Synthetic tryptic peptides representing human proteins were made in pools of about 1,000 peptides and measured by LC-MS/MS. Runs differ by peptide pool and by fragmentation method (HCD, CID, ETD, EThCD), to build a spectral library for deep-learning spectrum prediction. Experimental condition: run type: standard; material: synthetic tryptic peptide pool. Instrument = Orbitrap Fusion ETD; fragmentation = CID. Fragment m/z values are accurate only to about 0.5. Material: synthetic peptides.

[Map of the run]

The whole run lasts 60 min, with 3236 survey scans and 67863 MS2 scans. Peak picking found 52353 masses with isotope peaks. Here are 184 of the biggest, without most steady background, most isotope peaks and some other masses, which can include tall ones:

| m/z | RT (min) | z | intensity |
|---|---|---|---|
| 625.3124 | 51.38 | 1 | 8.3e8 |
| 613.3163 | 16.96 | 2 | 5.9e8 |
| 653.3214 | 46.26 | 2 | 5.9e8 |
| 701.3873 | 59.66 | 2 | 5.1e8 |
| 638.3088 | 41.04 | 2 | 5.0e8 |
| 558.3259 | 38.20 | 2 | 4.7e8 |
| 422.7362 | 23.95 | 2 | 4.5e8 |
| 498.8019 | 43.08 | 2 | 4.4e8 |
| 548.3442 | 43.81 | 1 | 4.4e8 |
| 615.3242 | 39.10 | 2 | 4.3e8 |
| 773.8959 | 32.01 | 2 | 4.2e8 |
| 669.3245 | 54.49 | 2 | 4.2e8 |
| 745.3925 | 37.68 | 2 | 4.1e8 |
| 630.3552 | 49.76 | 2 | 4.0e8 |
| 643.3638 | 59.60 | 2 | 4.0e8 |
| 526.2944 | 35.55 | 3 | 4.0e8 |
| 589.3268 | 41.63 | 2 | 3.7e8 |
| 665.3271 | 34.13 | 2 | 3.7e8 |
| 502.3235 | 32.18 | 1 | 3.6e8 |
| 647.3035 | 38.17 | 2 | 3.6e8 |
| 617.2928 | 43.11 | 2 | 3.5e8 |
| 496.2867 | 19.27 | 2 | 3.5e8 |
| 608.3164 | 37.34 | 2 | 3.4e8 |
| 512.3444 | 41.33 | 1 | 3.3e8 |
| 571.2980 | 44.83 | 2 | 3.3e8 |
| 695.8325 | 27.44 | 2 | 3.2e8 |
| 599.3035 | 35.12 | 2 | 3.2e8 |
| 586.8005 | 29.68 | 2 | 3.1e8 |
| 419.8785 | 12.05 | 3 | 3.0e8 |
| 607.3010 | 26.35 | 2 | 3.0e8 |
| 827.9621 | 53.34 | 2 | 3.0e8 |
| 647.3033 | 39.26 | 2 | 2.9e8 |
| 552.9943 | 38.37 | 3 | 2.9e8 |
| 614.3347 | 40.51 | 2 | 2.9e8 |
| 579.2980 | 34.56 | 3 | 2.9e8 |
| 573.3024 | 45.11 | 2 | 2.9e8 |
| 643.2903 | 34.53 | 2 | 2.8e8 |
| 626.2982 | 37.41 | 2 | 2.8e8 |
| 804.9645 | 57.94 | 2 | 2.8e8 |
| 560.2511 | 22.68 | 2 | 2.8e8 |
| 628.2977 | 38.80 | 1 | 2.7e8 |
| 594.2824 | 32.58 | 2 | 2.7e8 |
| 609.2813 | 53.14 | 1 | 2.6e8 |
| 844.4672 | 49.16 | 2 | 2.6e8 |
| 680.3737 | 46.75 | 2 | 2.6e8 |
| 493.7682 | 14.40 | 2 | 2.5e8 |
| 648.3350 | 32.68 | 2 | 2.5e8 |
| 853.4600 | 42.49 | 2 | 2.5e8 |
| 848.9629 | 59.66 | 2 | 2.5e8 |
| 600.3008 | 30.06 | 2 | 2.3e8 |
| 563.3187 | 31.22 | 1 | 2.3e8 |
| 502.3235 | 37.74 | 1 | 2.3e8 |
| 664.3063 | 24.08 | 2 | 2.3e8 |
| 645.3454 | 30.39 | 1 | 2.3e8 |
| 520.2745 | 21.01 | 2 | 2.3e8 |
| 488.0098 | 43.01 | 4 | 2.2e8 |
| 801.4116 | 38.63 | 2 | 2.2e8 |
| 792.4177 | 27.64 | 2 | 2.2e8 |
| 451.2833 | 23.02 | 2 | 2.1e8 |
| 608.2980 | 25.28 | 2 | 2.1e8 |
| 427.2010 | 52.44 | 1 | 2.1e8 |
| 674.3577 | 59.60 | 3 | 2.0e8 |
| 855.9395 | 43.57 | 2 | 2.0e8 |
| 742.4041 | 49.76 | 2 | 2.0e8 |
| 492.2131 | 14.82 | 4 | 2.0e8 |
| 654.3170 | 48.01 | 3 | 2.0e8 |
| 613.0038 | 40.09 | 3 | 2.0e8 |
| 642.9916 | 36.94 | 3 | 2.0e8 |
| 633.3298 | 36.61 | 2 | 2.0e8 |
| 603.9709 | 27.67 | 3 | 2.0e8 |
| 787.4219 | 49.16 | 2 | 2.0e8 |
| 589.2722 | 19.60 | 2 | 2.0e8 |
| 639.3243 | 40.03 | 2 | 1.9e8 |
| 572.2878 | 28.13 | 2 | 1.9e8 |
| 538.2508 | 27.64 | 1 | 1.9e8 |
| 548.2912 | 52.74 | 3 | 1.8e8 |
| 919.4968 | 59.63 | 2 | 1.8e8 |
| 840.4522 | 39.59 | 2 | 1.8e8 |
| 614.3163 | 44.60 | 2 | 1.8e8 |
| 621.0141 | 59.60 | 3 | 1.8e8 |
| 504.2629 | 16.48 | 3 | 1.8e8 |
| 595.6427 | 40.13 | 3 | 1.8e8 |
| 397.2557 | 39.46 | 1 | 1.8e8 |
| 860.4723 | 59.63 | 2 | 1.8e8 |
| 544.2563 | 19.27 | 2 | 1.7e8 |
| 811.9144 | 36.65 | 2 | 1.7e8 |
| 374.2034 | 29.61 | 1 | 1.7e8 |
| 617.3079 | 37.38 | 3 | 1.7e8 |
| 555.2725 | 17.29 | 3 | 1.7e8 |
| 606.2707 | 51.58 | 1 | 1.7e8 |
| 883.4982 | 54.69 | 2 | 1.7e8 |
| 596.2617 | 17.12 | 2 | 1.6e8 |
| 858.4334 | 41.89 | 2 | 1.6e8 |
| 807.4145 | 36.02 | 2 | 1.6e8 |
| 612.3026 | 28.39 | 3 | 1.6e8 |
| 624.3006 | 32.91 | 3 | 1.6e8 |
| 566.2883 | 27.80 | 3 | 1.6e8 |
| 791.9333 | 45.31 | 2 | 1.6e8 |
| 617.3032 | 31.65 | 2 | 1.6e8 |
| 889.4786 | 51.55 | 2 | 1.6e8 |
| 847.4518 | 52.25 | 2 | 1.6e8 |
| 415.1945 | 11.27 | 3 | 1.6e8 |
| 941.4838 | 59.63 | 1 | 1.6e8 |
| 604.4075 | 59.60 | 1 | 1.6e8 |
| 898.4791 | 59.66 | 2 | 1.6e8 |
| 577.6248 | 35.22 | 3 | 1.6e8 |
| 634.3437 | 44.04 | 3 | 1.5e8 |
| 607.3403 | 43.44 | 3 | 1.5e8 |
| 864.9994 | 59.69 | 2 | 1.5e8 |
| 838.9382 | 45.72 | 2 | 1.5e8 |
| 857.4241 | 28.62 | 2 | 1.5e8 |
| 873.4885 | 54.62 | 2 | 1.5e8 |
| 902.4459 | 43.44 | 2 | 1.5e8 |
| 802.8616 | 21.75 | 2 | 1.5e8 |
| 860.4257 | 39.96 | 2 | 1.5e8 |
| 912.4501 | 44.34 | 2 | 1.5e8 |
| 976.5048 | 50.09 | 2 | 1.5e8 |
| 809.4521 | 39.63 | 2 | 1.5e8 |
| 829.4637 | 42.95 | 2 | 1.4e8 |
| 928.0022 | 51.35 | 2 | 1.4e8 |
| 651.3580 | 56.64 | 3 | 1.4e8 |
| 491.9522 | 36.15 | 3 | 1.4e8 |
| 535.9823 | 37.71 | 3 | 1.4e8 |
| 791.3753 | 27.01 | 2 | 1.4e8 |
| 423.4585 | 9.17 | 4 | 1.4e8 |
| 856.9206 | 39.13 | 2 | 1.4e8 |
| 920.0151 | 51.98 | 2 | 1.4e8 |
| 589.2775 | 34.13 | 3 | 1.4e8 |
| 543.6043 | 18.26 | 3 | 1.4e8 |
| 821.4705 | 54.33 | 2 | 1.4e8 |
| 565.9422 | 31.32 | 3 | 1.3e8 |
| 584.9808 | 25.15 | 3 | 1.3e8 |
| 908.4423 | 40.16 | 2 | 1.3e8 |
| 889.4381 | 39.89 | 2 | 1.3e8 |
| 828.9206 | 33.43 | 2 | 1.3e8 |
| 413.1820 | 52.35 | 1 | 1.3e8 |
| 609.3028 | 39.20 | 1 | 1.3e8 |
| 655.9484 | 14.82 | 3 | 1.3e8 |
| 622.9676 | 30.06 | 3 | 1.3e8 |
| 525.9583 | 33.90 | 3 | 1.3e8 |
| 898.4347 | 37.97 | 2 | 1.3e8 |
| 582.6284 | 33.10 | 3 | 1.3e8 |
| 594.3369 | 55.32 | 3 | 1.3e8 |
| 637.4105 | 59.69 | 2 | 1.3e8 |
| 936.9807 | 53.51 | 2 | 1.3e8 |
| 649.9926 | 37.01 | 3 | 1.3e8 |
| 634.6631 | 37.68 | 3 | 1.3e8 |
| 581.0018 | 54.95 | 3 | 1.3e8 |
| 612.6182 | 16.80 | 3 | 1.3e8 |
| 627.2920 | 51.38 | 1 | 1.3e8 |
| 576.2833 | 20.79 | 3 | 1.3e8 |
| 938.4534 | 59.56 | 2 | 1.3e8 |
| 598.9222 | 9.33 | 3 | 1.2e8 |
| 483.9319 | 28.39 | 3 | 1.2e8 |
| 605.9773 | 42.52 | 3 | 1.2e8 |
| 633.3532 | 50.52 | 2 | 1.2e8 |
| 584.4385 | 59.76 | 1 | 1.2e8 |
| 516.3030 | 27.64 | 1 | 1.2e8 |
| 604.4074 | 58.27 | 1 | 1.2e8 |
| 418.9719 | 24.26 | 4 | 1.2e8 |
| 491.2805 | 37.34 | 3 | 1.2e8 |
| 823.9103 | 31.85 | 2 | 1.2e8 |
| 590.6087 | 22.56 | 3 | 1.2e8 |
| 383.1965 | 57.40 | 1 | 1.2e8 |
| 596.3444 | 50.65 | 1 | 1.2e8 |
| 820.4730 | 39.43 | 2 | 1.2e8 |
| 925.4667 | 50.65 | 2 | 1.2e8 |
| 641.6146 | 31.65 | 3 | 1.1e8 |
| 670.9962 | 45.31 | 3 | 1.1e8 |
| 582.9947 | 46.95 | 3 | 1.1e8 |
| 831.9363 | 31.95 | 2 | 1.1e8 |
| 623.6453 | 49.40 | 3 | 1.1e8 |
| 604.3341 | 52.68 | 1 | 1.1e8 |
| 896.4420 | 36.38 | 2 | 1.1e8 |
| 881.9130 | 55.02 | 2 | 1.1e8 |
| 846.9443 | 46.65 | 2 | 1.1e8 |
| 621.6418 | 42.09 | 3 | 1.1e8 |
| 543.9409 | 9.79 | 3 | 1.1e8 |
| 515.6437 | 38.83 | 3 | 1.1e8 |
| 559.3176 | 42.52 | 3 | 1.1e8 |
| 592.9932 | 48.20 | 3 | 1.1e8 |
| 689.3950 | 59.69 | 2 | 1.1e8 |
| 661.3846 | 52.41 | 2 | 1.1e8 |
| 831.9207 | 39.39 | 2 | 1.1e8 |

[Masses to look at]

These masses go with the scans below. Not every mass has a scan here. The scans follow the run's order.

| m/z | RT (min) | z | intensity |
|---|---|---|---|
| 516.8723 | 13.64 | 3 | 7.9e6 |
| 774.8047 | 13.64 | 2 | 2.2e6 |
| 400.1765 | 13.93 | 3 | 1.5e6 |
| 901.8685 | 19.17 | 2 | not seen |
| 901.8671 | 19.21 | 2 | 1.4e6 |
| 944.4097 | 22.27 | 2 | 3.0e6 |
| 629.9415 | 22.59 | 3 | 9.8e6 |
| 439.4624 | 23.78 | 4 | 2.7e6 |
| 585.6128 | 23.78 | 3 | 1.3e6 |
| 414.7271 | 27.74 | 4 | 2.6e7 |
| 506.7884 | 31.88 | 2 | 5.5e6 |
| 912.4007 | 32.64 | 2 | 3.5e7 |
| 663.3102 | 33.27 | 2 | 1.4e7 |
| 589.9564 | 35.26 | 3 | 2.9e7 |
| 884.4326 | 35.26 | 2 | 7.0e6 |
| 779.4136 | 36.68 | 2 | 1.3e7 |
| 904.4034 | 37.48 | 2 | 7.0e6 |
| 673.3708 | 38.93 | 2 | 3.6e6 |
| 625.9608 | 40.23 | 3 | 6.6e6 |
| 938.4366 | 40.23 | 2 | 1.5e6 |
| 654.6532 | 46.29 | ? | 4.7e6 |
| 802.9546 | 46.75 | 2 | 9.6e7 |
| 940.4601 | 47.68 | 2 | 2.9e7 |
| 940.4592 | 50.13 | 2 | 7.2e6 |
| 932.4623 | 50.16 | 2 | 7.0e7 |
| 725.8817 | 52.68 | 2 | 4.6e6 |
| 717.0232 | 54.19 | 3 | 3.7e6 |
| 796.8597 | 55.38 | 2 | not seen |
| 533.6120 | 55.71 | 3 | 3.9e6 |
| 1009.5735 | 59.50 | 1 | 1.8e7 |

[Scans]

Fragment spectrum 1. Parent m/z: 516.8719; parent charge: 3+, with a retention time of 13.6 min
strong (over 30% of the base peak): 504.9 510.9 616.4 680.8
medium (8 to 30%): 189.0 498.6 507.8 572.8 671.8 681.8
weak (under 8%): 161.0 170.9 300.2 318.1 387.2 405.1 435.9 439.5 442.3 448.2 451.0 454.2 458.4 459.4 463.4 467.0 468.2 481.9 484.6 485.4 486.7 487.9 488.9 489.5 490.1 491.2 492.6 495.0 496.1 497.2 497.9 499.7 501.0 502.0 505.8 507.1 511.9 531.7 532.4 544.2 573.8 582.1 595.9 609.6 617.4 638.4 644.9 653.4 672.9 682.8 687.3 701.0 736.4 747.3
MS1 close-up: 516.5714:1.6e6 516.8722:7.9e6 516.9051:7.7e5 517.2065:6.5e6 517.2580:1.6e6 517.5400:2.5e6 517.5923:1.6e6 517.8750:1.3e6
Fragment matches:
544.2 → y9^2
572.8 → y10^2
616.4 → y11^2
680.8 → y12^2
189.0 → b2
405.1 → b4
671.8 → y12-18^2
510.9 → precursor-18^3
Peptide call: STESGDAFHGEQM[+15.9949]H, high, 99%

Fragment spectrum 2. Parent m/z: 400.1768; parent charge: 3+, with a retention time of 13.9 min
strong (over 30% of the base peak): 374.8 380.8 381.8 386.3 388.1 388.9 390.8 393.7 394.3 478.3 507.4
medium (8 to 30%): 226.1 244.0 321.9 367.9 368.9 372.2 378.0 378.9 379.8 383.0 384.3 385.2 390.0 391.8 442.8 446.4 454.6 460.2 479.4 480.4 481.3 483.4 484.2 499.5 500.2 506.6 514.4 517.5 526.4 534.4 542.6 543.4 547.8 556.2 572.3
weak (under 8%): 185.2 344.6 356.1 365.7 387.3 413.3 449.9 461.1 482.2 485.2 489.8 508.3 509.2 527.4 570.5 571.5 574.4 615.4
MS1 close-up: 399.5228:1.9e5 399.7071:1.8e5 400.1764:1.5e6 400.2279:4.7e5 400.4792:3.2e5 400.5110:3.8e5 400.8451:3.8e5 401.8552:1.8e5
Fragment matches:
385.2 → y6^2
442.8 → y7^2
478.3 → y8^2
244.0 → b2
226.1 → b2-18
394.3 → precursor-18^3
Peptide call: NEADLC[+57.0215]DPHK, high, 99%

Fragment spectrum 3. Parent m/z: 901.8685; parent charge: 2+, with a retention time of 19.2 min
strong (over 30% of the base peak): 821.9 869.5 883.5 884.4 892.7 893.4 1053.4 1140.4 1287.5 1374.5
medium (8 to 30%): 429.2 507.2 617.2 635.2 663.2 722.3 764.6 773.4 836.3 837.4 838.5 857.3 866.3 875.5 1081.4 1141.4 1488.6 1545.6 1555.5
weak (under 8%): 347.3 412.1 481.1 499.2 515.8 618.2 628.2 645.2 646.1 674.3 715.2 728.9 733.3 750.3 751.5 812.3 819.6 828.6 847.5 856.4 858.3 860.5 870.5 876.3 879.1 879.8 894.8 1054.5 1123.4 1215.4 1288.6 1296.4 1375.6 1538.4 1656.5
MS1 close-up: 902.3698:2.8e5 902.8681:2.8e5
Fragment matches:
347.3 → y3
507.2 → y4
722.3 → y6
836.3 → y7
893.4 → y8
1053.4 → y9
1140.4 → y10
1287.5 → y11
1374.5 → y12
1488.6 → y13
1545.6 → y14
773.4 → y14^2
821.9 → y15^2
429.2 → b4
663.2 → b6
750.3 → b7
1081.4 → b10
1296.4 → b12
1555.5 → b14
1656.5 → b15
617.2 → y5-18
1123.4 → y10-17
764.6 → y14-18^2
412.1 → b4-17
499.2 → b5-17
645.2 → b6-18
646.1 → b6-17
733.3 → b7-17
1538.4 → b14-17
635.2 → y5 or a6
892.7 → precursor-18^2
1054.5 → y9 iso1
1141.4 → y10 iso1
1288.6 → y11 iso1
1375.6 → y12 iso1
Peptide call: C[+57.0215]PGNSFSC[+57.0215]GNSQC[+57.0215]VTK, high, 99%

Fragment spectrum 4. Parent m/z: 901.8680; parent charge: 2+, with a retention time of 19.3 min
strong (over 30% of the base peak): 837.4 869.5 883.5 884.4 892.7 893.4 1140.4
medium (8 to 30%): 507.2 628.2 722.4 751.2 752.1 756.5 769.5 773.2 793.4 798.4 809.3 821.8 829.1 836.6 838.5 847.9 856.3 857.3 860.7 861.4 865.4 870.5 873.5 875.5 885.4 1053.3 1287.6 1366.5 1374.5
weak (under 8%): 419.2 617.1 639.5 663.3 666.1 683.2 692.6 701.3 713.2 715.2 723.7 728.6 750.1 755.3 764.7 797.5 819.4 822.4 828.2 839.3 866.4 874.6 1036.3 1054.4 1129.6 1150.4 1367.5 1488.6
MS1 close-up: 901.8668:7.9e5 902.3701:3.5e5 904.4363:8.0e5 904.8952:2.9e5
Same precursor as scan 3 and at about the same time. Recurring here: scan 3's y8, y9, y10, y11, y12, y13, y14^2 and y15^2.
Fragment matches:
507.2 → y4
722.4 → y6
893.4 → y8
1053.3 → y9
1140.4 → y10
1287.6 → y11
1374.5 → y12
1488.6 → y13
773.2 → y14^2
821.8 → y15^2
663.3 → b6
750.1 → b7
819.4 → y7-17
1036.3 → y9-17
1150.4 → b11-18
892.7 → precursor-18^2
1054.4 → y9 iso1
Peptide call: C[+57.0215]PGNSFSC[+57.0215]GNSQC[+57.0215]VTK, high, 99%

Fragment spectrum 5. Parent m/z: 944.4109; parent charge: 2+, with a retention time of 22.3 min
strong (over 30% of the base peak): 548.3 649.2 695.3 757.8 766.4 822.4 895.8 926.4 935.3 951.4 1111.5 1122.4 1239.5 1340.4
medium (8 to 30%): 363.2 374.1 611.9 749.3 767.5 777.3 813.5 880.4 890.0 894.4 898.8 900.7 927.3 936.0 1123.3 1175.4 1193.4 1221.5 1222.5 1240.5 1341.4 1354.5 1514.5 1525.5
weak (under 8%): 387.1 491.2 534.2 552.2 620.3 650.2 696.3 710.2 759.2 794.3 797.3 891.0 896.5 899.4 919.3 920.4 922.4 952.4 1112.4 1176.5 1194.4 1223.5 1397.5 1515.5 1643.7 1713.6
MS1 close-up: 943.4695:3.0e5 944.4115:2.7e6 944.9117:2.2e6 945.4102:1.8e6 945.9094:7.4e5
Fragment matches:
363.2 → y3
491.2 → y4
548.3 → y5
695.3 → y6
766.4 → y7
894.4 → y8
951.4 → y9
1111.5 → y10
1239.5 → y11
620.3 → y11^2
1354.5 → y12
1514.5 → y13
757.8 → y13^2
1643.7 → y14
822.4 → y14^2
895.8 → y15^2
374.1 → b3
534.2 → b4
649.2 → b5
777.3 → b6
1122.4 → b9
1193.4 → b10
1340.4 → b11
1397.5 → b12
1525.5 → b13
1713.6 → b15
1221.5 → y11-18
1222.5 → y11-17
813.5 → y14-18^2
759.2 → b6-18
919.3 → b7-18
920.4 → b7-17
1175.4 → b10-18
749.3 → y7-17 or a6
935.3 → precursor-18^2
650.2 → b5 iso1
696.3 → y6 iso1
767.5 → y7 iso1
952.4 → y9 iso1
1112.4 → y10 iso1
1123.3 → b9 iso1
1194.4 → b10 iso1
1223.5 → y11-17 iso1
1240.5 → y11 iso1
1341.4 → b11 iso1
1515.5 → y13 iso1
Peptide call: PFEC[+57.0215]DQC[+57.0215]GKAFGQSTR, high, 99%

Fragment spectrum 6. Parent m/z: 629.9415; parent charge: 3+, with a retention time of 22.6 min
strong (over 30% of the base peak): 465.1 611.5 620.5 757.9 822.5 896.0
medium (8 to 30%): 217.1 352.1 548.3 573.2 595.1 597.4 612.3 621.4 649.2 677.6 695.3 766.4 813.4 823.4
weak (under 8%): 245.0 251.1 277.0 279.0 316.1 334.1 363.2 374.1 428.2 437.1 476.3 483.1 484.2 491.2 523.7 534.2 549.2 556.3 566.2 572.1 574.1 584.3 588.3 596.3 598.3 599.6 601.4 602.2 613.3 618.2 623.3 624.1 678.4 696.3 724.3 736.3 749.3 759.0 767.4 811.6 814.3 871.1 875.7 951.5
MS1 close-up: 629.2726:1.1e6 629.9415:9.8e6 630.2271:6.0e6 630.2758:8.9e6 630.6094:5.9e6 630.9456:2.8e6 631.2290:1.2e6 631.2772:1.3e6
Same neutral mass as scan 5, in a different charge state and at about the same time. Recurring here: that scan's y5, y6, y7, y9, y11^2, y13^2, y14^2 and y15^2.
Fragment matches:
363.2 → y3
491.2 → y4
548.3 → y5
695.3 → y6
766.4 → y7
951.5 → y9
476.3 → y9^2
556.3 → y10^2
620.5 → y11^2
677.6 → y12^2
757.9 → y13^2
822.5 → y14^2
896.0 → y15^2
245.0 → b2
374.1 → b3
534.2 → b4
649.2 → b5
597.4 → b10^2
813.4 → y14-18^2
217.1 → a2
549.2 → y5 iso1
696.3 → y6 iso1
767.4 → y7 iso1
Peptide call: PFEC[+57.0215]DQC[+57.0215]GKAFGQSTR, fairly high, 90%; else PFEC[+57.0215]NEC[+57.0215]GKAFSQRAS, very low, 10%
The evidence is split between these peptides.

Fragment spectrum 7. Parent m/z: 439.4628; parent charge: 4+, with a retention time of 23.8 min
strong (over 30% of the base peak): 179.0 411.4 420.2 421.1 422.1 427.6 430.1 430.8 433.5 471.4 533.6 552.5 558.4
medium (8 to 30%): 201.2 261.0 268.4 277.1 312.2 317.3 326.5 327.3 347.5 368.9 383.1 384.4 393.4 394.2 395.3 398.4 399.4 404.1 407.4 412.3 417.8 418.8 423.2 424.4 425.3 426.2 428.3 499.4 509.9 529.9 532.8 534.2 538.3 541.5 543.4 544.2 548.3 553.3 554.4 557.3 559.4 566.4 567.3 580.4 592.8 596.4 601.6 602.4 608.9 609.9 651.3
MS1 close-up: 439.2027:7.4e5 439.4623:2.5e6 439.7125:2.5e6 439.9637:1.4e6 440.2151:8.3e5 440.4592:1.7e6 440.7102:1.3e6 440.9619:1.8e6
Fragment matches:
312.2 → y2
427.6 → y7^2
471.4 → y8^2
596.4 → y10^2
651.3 → b6
552.5 → b10^2
Peptide call: C[+57.0215]GKAFSYSSDVIQHR, high, 99%

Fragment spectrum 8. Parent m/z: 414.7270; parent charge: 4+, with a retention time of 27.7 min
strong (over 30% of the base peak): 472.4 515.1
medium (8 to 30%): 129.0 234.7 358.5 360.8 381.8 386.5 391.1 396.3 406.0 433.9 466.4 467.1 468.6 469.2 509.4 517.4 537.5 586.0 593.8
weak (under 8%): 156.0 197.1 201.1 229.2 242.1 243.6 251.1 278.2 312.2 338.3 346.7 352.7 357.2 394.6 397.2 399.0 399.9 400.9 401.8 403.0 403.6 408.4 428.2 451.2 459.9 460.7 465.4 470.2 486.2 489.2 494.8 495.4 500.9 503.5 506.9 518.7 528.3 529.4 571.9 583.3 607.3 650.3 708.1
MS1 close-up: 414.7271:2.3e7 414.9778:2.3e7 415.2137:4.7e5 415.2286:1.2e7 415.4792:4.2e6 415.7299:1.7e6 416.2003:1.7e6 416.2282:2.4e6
Fragment matches:
156.0 → y1
129.0 → y2^2
486.2 → y4
468.6 → y8^2
537.5 → y9^2
593.8 → y10^2
396.3 → y10^3
472.4 → y12^3
515.1 → y13^3
242.1 → b2
357.2 → b3
583.3 → b5
360.8 → b6^2
517.4 → b9^2
586.0 → b10^2
391.1 → b10^3
433.9 → b11^3 or y11^3
Peptide call: LKDILHLAEHQTTH, high, 99%

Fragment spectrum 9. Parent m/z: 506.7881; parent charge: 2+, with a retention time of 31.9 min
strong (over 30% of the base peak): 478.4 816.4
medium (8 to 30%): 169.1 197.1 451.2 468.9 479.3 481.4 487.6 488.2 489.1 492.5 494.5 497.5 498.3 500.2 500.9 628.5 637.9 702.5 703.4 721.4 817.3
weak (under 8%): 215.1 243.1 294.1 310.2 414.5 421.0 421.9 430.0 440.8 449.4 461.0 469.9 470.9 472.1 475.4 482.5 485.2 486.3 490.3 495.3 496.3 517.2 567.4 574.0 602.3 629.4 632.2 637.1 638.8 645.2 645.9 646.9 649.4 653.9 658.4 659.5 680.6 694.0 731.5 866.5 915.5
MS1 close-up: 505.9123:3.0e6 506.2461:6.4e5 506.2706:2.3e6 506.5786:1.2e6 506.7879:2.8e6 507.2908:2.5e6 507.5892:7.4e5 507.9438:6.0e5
Fragment matches:
517.2 → y5
632.2 → y6
703.4 → y7
816.4 → y8
915.5 → y9
197.1 → b2
310.2 → b3
496.3 → b5
866.5 → b9
500.2 → y5-17
478.4 → b5-18
169.1 → a2
479.3 → b5-18 iso1
817.3 → y8 iso1
Peptide call: PVLADVVGDK, high, 99%

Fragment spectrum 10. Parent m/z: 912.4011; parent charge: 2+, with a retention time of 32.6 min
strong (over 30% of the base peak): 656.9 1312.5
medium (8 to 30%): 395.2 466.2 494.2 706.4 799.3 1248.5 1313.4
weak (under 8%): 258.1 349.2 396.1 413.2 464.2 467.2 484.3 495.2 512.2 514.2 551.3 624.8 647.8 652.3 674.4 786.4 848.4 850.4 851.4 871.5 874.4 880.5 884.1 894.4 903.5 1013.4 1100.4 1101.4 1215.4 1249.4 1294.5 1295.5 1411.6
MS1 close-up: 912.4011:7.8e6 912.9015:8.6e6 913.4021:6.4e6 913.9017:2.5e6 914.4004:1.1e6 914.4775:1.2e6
Fragment matches:
464.2 → y4
551.3 → y5
652.3 → y6
799.3 → y7
1013.4 → y9
1100.4 → y10
1215.4 → y11
1312.5 → y12
656.9 → y12^2
1411.6 → y13
413.2 → b3
512.2 → b4
1294.5 → y12-18
647.8 → y12-18^2
395.2 → b3-18
494.2 → b4-18
706.4 → y13^2 or b6-18
396.1 → b3-18 iso1
1101.4 → y10 iso1
1313.4 → y12 iso1
Peptide call: EPWVPDSVDM[+15.9949]TSAM[+15.9949]AR, high, 99%

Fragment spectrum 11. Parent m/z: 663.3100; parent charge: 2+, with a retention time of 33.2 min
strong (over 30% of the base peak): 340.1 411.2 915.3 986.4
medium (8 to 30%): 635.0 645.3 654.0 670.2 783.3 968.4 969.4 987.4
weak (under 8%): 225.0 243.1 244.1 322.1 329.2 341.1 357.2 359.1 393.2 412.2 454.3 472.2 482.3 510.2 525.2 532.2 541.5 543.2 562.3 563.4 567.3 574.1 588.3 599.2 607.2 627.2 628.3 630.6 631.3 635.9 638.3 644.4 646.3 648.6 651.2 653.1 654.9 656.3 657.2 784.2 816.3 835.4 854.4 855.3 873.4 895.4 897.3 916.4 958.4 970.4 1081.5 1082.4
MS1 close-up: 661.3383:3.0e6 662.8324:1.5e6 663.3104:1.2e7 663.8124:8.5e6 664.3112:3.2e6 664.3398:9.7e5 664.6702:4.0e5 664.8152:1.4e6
Fragment matches:
243.1 → y2
340.1 → y3
411.2 → y4
510.2 → y5
670.2 → y6
783.3 → y7
854.4 → y8
969.4 → y9
1082.4 → y10
599.2 → y11^2
635.0 → y12^2
244.1 → b3
357.2 → b4
472.2 → b5
543.2 → b6
656.3 → b7
816.3 → b8
915.3 → b9
986.4 → b10
322.1 → y3-18
454.3 → b5-18
525.2 → b6-18
638.3 → b7-18
897.3 → b9-18
968.4 → b10-18
329.2 → a4
654.0 → precursor-18^2
412.2 → y4 iso1
657.2 → b7 iso1
784.2 → y7 iso1
855.3 → y8 iso1
916.4 → b9 iso1
970.4 → y9 iso1
987.4 → b10 iso1
Peptide call: GADIDALC[+57.0215]VAPSH, high, 99%

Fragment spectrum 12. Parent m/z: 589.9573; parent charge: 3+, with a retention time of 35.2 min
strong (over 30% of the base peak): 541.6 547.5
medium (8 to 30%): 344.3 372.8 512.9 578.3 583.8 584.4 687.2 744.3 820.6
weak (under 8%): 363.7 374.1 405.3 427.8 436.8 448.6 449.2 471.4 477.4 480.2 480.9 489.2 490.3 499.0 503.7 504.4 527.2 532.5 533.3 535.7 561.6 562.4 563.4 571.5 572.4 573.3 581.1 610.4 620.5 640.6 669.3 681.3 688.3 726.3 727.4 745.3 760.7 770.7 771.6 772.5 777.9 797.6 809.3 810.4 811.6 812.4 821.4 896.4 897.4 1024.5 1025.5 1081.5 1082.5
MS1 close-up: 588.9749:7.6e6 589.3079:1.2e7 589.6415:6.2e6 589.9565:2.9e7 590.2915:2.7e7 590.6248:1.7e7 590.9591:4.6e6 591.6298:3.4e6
Fragment matches:
374.1 → y3
489.2 → y4
687.2 → y6
344.3 → y6^2
744.3 → y7
372.8 → y7^2
436.8 → y8^2
480.2 → y9^2
820.6 → y14^2
547.5 → y14^3
809.3 → b7
896.4 → b8
1024.5 → b9
512.9 → b9^2
1081.5 → b10
541.6 → b10^2
669.3 → y6-18
726.3 → y7-18
490.3 → y4 iso1
688.3 → y6 iso1
745.3 → y7 iso1
897.4 → b8 iso1
1025.5 → b9 iso1
1082.5 → b10 iso1
Peptide call: GAPWHFLSQGPTDAQR, high, 99%

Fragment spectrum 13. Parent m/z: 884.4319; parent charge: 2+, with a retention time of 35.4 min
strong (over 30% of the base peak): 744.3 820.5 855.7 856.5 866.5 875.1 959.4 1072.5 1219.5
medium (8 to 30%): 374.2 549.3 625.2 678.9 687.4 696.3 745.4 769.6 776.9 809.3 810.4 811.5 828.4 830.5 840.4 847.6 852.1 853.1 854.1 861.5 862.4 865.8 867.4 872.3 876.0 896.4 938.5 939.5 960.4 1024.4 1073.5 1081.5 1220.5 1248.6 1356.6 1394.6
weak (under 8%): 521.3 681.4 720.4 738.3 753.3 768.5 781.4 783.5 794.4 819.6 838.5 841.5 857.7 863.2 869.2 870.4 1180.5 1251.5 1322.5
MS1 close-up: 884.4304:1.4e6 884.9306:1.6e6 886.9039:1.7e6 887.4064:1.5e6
Same neutral mass as scan 12, in a different charge state and at about the same time. The peaks in common include that scan's b7, b8, b9, b10, y3, y6, y7 and y14^2.
Fragment matches:
374.2 → y3
687.4 → y6
744.3 → y7
872.3 → y8
959.4 → y9
1072.5 → y10
1219.5 → y11
1356.6 → y12
678.9 → y12^2
820.5 → y14^2
855.7 → y15^2
549.3 → b5
696.3 → b6
809.3 → b7
896.4 → b8
1024.4 → b9
1081.5 → b10
1394.6 → b13
521.3 → a5
781.4 → a7
1251.5 → a12
875.1 → precursor-18^2
745.4 → y7 iso1
810.4 → b7 iso1
960.4 → y9 iso1
1073.5 → y10 iso1
1220.5 → y11 iso1
Peptide call: GAPWHFLSQGPTDAQR, high, 99%

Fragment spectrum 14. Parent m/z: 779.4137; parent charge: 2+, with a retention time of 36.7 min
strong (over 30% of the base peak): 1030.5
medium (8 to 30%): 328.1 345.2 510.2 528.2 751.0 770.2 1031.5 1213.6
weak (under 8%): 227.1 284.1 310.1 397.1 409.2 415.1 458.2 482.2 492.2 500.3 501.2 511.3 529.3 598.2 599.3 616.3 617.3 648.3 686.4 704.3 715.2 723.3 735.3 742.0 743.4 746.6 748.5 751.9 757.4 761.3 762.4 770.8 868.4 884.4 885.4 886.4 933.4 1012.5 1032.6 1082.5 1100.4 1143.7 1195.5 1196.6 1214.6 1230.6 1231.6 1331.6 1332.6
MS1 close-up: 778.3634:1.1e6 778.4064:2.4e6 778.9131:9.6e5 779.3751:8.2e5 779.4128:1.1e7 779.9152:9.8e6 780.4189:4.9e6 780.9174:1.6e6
Fragment matches:
345.2 → y3
458.2 → y4
1030.5 → y9
1143.7 → y10
1230.6 → y11
616.3 → y11^2
1331.6 → y12
328.1 → b3
415.1 → b4
528.2 → b5
886.4 → b8
1100.4 → b10
1213.6 → b11
310.1 → b3-18
397.1 → b4-18
510.2 → b5-18
1195.5 → b11-18
500.3 → a5
770.2 → precursor-18^2
511.3 → b5-18 iso1
529.3 → b5 iso1
1031.5 → y9 iso1
1196.6 → b11-18 iso1
1214.6 → b11 iso1
1231.6 → y11 iso1
1332.6 → y12 iso1
Peptide call: PETSIPC[+57.0215]TTLIPTK, high, 99%

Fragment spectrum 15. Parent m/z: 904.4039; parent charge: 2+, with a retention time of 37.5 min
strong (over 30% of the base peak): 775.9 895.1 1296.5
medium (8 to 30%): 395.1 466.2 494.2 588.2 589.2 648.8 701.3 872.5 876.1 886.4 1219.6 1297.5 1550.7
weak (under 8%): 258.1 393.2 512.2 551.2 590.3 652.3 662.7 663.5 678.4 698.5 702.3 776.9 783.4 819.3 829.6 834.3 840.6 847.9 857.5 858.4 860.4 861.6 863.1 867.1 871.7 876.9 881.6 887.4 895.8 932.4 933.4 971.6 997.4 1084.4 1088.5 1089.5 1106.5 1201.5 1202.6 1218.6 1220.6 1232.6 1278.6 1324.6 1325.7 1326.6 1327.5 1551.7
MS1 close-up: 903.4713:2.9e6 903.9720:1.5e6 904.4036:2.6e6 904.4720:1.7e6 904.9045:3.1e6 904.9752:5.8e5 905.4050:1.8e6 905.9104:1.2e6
Compared with scan 10, this peptide measures about 15.99 Da lighter. Recurring here: scan 10's b4, y5 and y6. Shifted by that mass, divided by the ion's charge: that scan's y10 to 1084.4, y12 to 1296.5, y12^2 to 648.8.
Fragment matches:
393.2 → y3
551.2 → y5
652.3 → y6
1084.4 → y10
1296.5 → y12
648.8 → y12^2
698.5 → y13^2
512.2 → b4
1278.6 → y12-18
395.1 → b3-18
494.2 → b4-18
895.1 → precursor-18^2
1297.5 → y12 iso1
Peptide call: EPWVPDSVDMTSAM[+15.9949]AR, high, 99%

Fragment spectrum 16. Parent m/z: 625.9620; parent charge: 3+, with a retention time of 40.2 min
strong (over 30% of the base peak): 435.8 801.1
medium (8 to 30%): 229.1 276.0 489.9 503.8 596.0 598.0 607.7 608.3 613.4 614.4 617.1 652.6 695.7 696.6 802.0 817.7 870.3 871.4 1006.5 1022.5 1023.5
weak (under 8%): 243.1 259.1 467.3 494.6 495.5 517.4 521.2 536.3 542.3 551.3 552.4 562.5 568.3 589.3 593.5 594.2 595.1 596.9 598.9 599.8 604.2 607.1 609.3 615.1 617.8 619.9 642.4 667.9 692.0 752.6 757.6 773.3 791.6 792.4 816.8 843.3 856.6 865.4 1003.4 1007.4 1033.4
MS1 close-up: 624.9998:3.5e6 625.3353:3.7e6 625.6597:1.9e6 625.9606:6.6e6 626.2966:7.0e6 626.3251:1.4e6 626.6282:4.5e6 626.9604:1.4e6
Fragment matches:
542.3 → y4
613.4 → y5
773.3 → y6
870.3 → y7
435.8 → y7^2
1033.4 → y8
517.4 → y8^2
642.4 → y10^2
692.0 → y11^2
757.6 → y12^2
801.1 → y13^2
276.0 → b2
843.3 → b7
1006.5 → b8
503.8 → b8^2
552.4 → b9^2
667.9 → b11^2
259.1 → b2-17
871.4 → y7 iso1
1007.4 → b8 iso1
Peptide call: FQSMVHIYPC[+57.0215]AFYGR, high, 99%

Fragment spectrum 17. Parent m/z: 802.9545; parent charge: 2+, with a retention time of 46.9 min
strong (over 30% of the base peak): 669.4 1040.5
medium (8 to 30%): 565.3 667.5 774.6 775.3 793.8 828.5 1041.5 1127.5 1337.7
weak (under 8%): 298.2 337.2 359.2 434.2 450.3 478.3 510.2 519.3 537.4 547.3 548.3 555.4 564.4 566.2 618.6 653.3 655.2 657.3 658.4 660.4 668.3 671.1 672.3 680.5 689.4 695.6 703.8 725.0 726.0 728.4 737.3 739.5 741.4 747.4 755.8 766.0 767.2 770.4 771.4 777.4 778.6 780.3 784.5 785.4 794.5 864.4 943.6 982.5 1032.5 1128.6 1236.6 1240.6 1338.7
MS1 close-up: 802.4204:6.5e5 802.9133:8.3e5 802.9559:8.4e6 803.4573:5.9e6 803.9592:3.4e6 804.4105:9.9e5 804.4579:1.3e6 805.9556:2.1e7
Fragment matches:
359.2 → y3
741.4 → y7
828.5 → y8
1040.5 → y10
1127.5 → y11
564.4 → y11^2
1240.6 → y12
1337.7 → y13
669.4 → y13^2
726.0 → y14^2
774.6 → y15^2
478.3 → b5
565.3 → b6
777.4 → b8
864.4 → b9
1032.5 → b11
660.4 → y13-18^2
547.3 → b6-18
450.3 → a5
537.4 → a6
793.8 → precursor-18^2
548.3 → b6-18 iso1
566.2 → b6 iso1
778.6 → b8 iso1
1041.5 → y10 iso1
1128.6 → y11 iso1
1338.7 → y13 iso1
Peptide call: GPLPLSPDSPATLLAR, high, 99%

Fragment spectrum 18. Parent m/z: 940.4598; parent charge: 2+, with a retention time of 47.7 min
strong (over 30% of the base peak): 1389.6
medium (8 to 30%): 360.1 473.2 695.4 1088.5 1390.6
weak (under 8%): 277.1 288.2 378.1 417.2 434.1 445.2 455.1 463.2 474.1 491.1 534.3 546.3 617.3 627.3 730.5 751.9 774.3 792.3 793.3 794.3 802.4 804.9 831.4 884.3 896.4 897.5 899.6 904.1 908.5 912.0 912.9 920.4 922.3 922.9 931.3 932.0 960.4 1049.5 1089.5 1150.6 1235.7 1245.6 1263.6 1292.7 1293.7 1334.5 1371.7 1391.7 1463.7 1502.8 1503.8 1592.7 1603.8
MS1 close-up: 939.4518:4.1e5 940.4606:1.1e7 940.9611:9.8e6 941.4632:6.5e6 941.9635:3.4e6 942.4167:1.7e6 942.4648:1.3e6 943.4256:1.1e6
Fragment matches:
288.2 → y2
417.2 → y3
546.3 → y4
617.3 → y5
831.4 → y7
960.4 → y8
1088.5 → y9
1292.7 → y11
1389.6 → y12
695.4 → y12^2
1502.8 → y13
751.9 → y13^2
1603.8 → y14
802.4 → y14^2
378.1 → b3
491.1 → b4
792.3 → b7
920.4 → b8
1049.5 → b9
1263.6 → b11
1463.7 → b13
1592.7 → b14
1371.7 → y12-18
360.1 → b3-18
473.2 → b4-18
774.3 → b7-18
474.1 → b4-18 iso1
1089.5 → y9 iso1
1293.7 → y11 iso1
1390.6 → y12 iso1
1503.8 → y13 iso1
Peptide call: M[+15.9949]ETLPGFQETLAEELR, high, 99%

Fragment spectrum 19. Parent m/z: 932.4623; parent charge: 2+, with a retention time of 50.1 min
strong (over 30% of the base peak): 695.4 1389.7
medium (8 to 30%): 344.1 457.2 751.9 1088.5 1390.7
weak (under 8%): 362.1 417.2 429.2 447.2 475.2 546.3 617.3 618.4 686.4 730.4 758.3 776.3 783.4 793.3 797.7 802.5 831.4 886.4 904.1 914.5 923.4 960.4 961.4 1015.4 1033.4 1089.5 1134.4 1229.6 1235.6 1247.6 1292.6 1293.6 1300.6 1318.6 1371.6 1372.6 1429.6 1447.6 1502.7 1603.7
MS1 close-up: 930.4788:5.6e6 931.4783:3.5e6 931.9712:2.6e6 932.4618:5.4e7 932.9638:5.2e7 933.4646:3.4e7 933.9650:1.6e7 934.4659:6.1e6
Relative to scan 18, the neutral mass is about 15.99 Da lighter. The peaks in common include scan 18's y7, y8, y9, y11, y12, y12^2, y13^2 and y14^2. Moved by the same mass: that scan's b3 to 362.1, b4 to 475.2, b7 to 776.3, b9 to 1033.4, b11 to 1247.6.
Fragment matches:
417.2 → y3
546.3 → y4
617.3 → y5
730.4 → y6
831.4 → y7
960.4 → y8
1088.5 → y9
1235.6 → y10
1292.6 → y11
1389.7 → y12
695.4 → y12^2
751.9 → y13^2
802.5 → y14^2
362.1 → b3
475.2 → b4
776.3 → b7
1033.4 → b9
1247.6 → b11
1318.6 → b12
1447.6 → b13
686.4 → y12-18^2
344.1 → b3-18
457.2 → b4-18
758.3 → b7-18
886.4 → b8-18
1015.4 → b9-18
1229.6 → b11-18
1300.6 → b12-18
1429.6 → b13-18
447.2 → a4
923.4 → precursor-18^2
618.4 → y5 iso1
961.4 → y8 iso1
1089.5 → y9 iso1
1293.6 → y11 iso1
1390.7 → y12 iso1
Peptide call: METLPGFQETLAEELR, high, 99%

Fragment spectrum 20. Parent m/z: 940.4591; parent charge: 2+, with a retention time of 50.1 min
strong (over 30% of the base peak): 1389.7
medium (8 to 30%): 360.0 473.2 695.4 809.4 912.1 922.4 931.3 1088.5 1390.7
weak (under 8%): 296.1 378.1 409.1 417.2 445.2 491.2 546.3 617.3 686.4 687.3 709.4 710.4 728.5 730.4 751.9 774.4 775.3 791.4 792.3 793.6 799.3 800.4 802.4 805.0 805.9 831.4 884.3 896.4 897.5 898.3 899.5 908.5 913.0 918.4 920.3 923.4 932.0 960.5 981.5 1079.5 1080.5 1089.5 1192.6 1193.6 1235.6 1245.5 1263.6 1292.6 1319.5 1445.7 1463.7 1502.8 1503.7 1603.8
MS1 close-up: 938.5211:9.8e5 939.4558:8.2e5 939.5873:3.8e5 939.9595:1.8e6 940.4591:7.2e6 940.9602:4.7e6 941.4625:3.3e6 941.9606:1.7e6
Same precursor as scan 18, but 2 min later. Recurring here: that scan's y9, y11, y12, y12^2, y13, y13^2, y14 and y14^2.
Fragment matches:
417.2 → y3
546.3 → y4
730.4 → y6
831.4 → y7
960.5 → y8
1088.5 → y9
1292.6 → y11
1389.7 → y12
695.4 → y12^2
1502.8 → y13
751.9 → y13^2
1603.8 → y14
802.4 → y14^2
378.1 → b3
491.2 → b4
792.3 → b7
1263.6 → b11
1463.7 → b13
686.4 → y12-18^2
360.0 → b3-18
473.2 → b4-18
774.4 → b7-18
775.3 → b7-17
1245.5 → b11-18
1445.7 → b13-18
931.3 → precursor-18^2
1089.5 → y9 iso1
1390.7 → y12 iso1
1503.7 → y13 iso1
Peptide call: M[+15.9949]ETLPGFQETLAEELR, high, 99%

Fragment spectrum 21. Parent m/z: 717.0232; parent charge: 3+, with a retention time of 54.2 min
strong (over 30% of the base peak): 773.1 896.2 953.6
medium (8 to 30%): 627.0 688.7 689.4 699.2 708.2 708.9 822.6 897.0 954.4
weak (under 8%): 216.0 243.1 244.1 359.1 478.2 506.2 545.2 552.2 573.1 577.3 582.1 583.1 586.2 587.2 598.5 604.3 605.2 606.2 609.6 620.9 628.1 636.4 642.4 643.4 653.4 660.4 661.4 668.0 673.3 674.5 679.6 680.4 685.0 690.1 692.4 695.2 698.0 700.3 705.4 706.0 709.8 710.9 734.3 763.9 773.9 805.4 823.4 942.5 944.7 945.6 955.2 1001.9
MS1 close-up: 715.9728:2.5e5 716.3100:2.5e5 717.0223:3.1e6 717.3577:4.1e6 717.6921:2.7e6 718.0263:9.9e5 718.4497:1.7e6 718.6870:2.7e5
Fragment matches:
598.5 → y9^2
708.2 → y11^2
773.1 → y12^2
822.6 → y13^2
896.2 → y14^2
953.6 → y15^2
244.1 → b2
359.1 → b3
506.2 → b4
605.2 → b5
734.3 → b6
606.2 → b5 iso1
Peptide call: GWDFVEGYFHQFFLTKK, high, 99%

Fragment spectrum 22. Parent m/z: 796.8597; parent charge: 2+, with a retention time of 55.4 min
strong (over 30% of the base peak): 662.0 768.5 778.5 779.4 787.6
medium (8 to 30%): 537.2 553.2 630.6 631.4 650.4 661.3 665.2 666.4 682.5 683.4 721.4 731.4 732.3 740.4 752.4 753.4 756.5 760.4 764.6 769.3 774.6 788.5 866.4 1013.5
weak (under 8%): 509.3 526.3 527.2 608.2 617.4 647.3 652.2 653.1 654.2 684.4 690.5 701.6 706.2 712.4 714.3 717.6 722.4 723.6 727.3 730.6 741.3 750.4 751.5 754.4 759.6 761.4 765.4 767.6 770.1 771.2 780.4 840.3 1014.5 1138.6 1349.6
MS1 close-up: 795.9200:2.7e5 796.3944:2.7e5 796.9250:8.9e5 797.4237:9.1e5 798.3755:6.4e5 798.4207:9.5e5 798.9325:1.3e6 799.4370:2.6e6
Fragment matches:
553.2 → y5
753.4 → y7
866.4 → y8
1013.5 → y9
727.3 → b6
840.3 → b7
787.6 → precursor-18^2
754.4 → y7 iso1
1014.5 → y9 iso1
Peptide call: DGEDYFLSLFGDSK, medium, 80%

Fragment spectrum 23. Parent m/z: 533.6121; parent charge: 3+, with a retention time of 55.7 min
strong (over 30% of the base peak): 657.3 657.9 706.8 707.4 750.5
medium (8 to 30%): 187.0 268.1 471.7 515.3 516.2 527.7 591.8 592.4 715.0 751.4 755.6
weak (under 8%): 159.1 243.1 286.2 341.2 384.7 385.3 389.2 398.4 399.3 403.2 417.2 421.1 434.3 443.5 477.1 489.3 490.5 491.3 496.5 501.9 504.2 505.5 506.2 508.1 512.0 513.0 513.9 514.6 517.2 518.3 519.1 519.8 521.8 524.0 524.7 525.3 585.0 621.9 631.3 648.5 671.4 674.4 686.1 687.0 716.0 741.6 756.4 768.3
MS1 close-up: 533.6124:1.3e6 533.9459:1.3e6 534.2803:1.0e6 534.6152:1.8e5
Fragment matches:
403.2 → y3
631.3 → y5
768.3 → y6
434.3 → y7^2
591.8 → y10^2
657.3 → y11^2
706.8 → y12^2
471.7 → y12^3
750.5 → y13^2
187.0 → b2
286.2 → b3
417.2 → b4
268.1 → b3-18
159.1 → a2
527.7 → precursor-18^3
Peptide call: VSVMDSLVHDILDR, high, 99%

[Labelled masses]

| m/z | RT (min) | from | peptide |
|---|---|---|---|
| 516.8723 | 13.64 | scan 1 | STESGDAFHGEQM[+15.9949]H |
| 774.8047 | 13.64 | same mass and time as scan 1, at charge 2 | STESGDAFHGEQM[+15.9949]H |
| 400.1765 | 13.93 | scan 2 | NEADLC[+57.0215]DPHK |
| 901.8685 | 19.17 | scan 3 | C[+57.0215]PGNSFSC[+57.0215]GNSQC[+57.0215]VTK |
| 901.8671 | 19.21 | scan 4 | C[+57.0215]PGNSFSC[+57.0215]GNSQC[+57.0215]VTK |
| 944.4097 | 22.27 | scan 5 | PFEC[+57.0215]DQC[+57.0215]GKAFGQSTR |
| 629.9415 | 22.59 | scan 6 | PFEC[+57.0215]DQC[+57.0215]GKAFGQSTR |
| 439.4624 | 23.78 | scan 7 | C[+57.0215]GKAFSYSSDVIQHR |
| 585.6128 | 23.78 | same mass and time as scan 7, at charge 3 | C[+57.0215]GKAFSYSSDVIQHR |
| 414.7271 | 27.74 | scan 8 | LKDILHLAEHQTTH |
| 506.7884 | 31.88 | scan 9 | PVLADVVGDK |
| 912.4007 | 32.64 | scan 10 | EPWVPDSVDM[+15.9949]TSAM[+15.9949]AR |
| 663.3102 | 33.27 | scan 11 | GADIDALC[+57.0215]VAPSH |
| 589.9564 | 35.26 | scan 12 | GAPWHFLSQGPTDAQR |
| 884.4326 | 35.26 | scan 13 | GAPWHFLSQGPTDAQR |
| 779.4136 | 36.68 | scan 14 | PETSIPC[+57.0215]TTLIPTK |
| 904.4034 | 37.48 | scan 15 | EPWVPDSVDMTSAM[+15.9949]AR |
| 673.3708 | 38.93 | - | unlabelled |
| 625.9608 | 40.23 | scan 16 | FQSMVHIYPC[+57.0215]AFYGR |
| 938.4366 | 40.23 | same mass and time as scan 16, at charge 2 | FQSMVHIYPC[+57.0215]AFYGR |
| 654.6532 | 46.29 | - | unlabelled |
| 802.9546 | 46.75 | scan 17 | GPLPLSPDSPATLLAR |
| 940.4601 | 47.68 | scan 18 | M[+15.9949]ETLPGFQETLAEELR |
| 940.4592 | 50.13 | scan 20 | M[+15.9949]ETLPGFQETLAEELR |
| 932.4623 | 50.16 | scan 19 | METLPGFQETLAEELR |
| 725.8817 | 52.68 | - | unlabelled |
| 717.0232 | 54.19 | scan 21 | GWDFVEGYFHQFFLTKK |
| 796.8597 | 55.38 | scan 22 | DGEDYFLSLFGDSK (uncertain) |
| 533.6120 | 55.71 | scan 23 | VSVMDSLVHDILDR |
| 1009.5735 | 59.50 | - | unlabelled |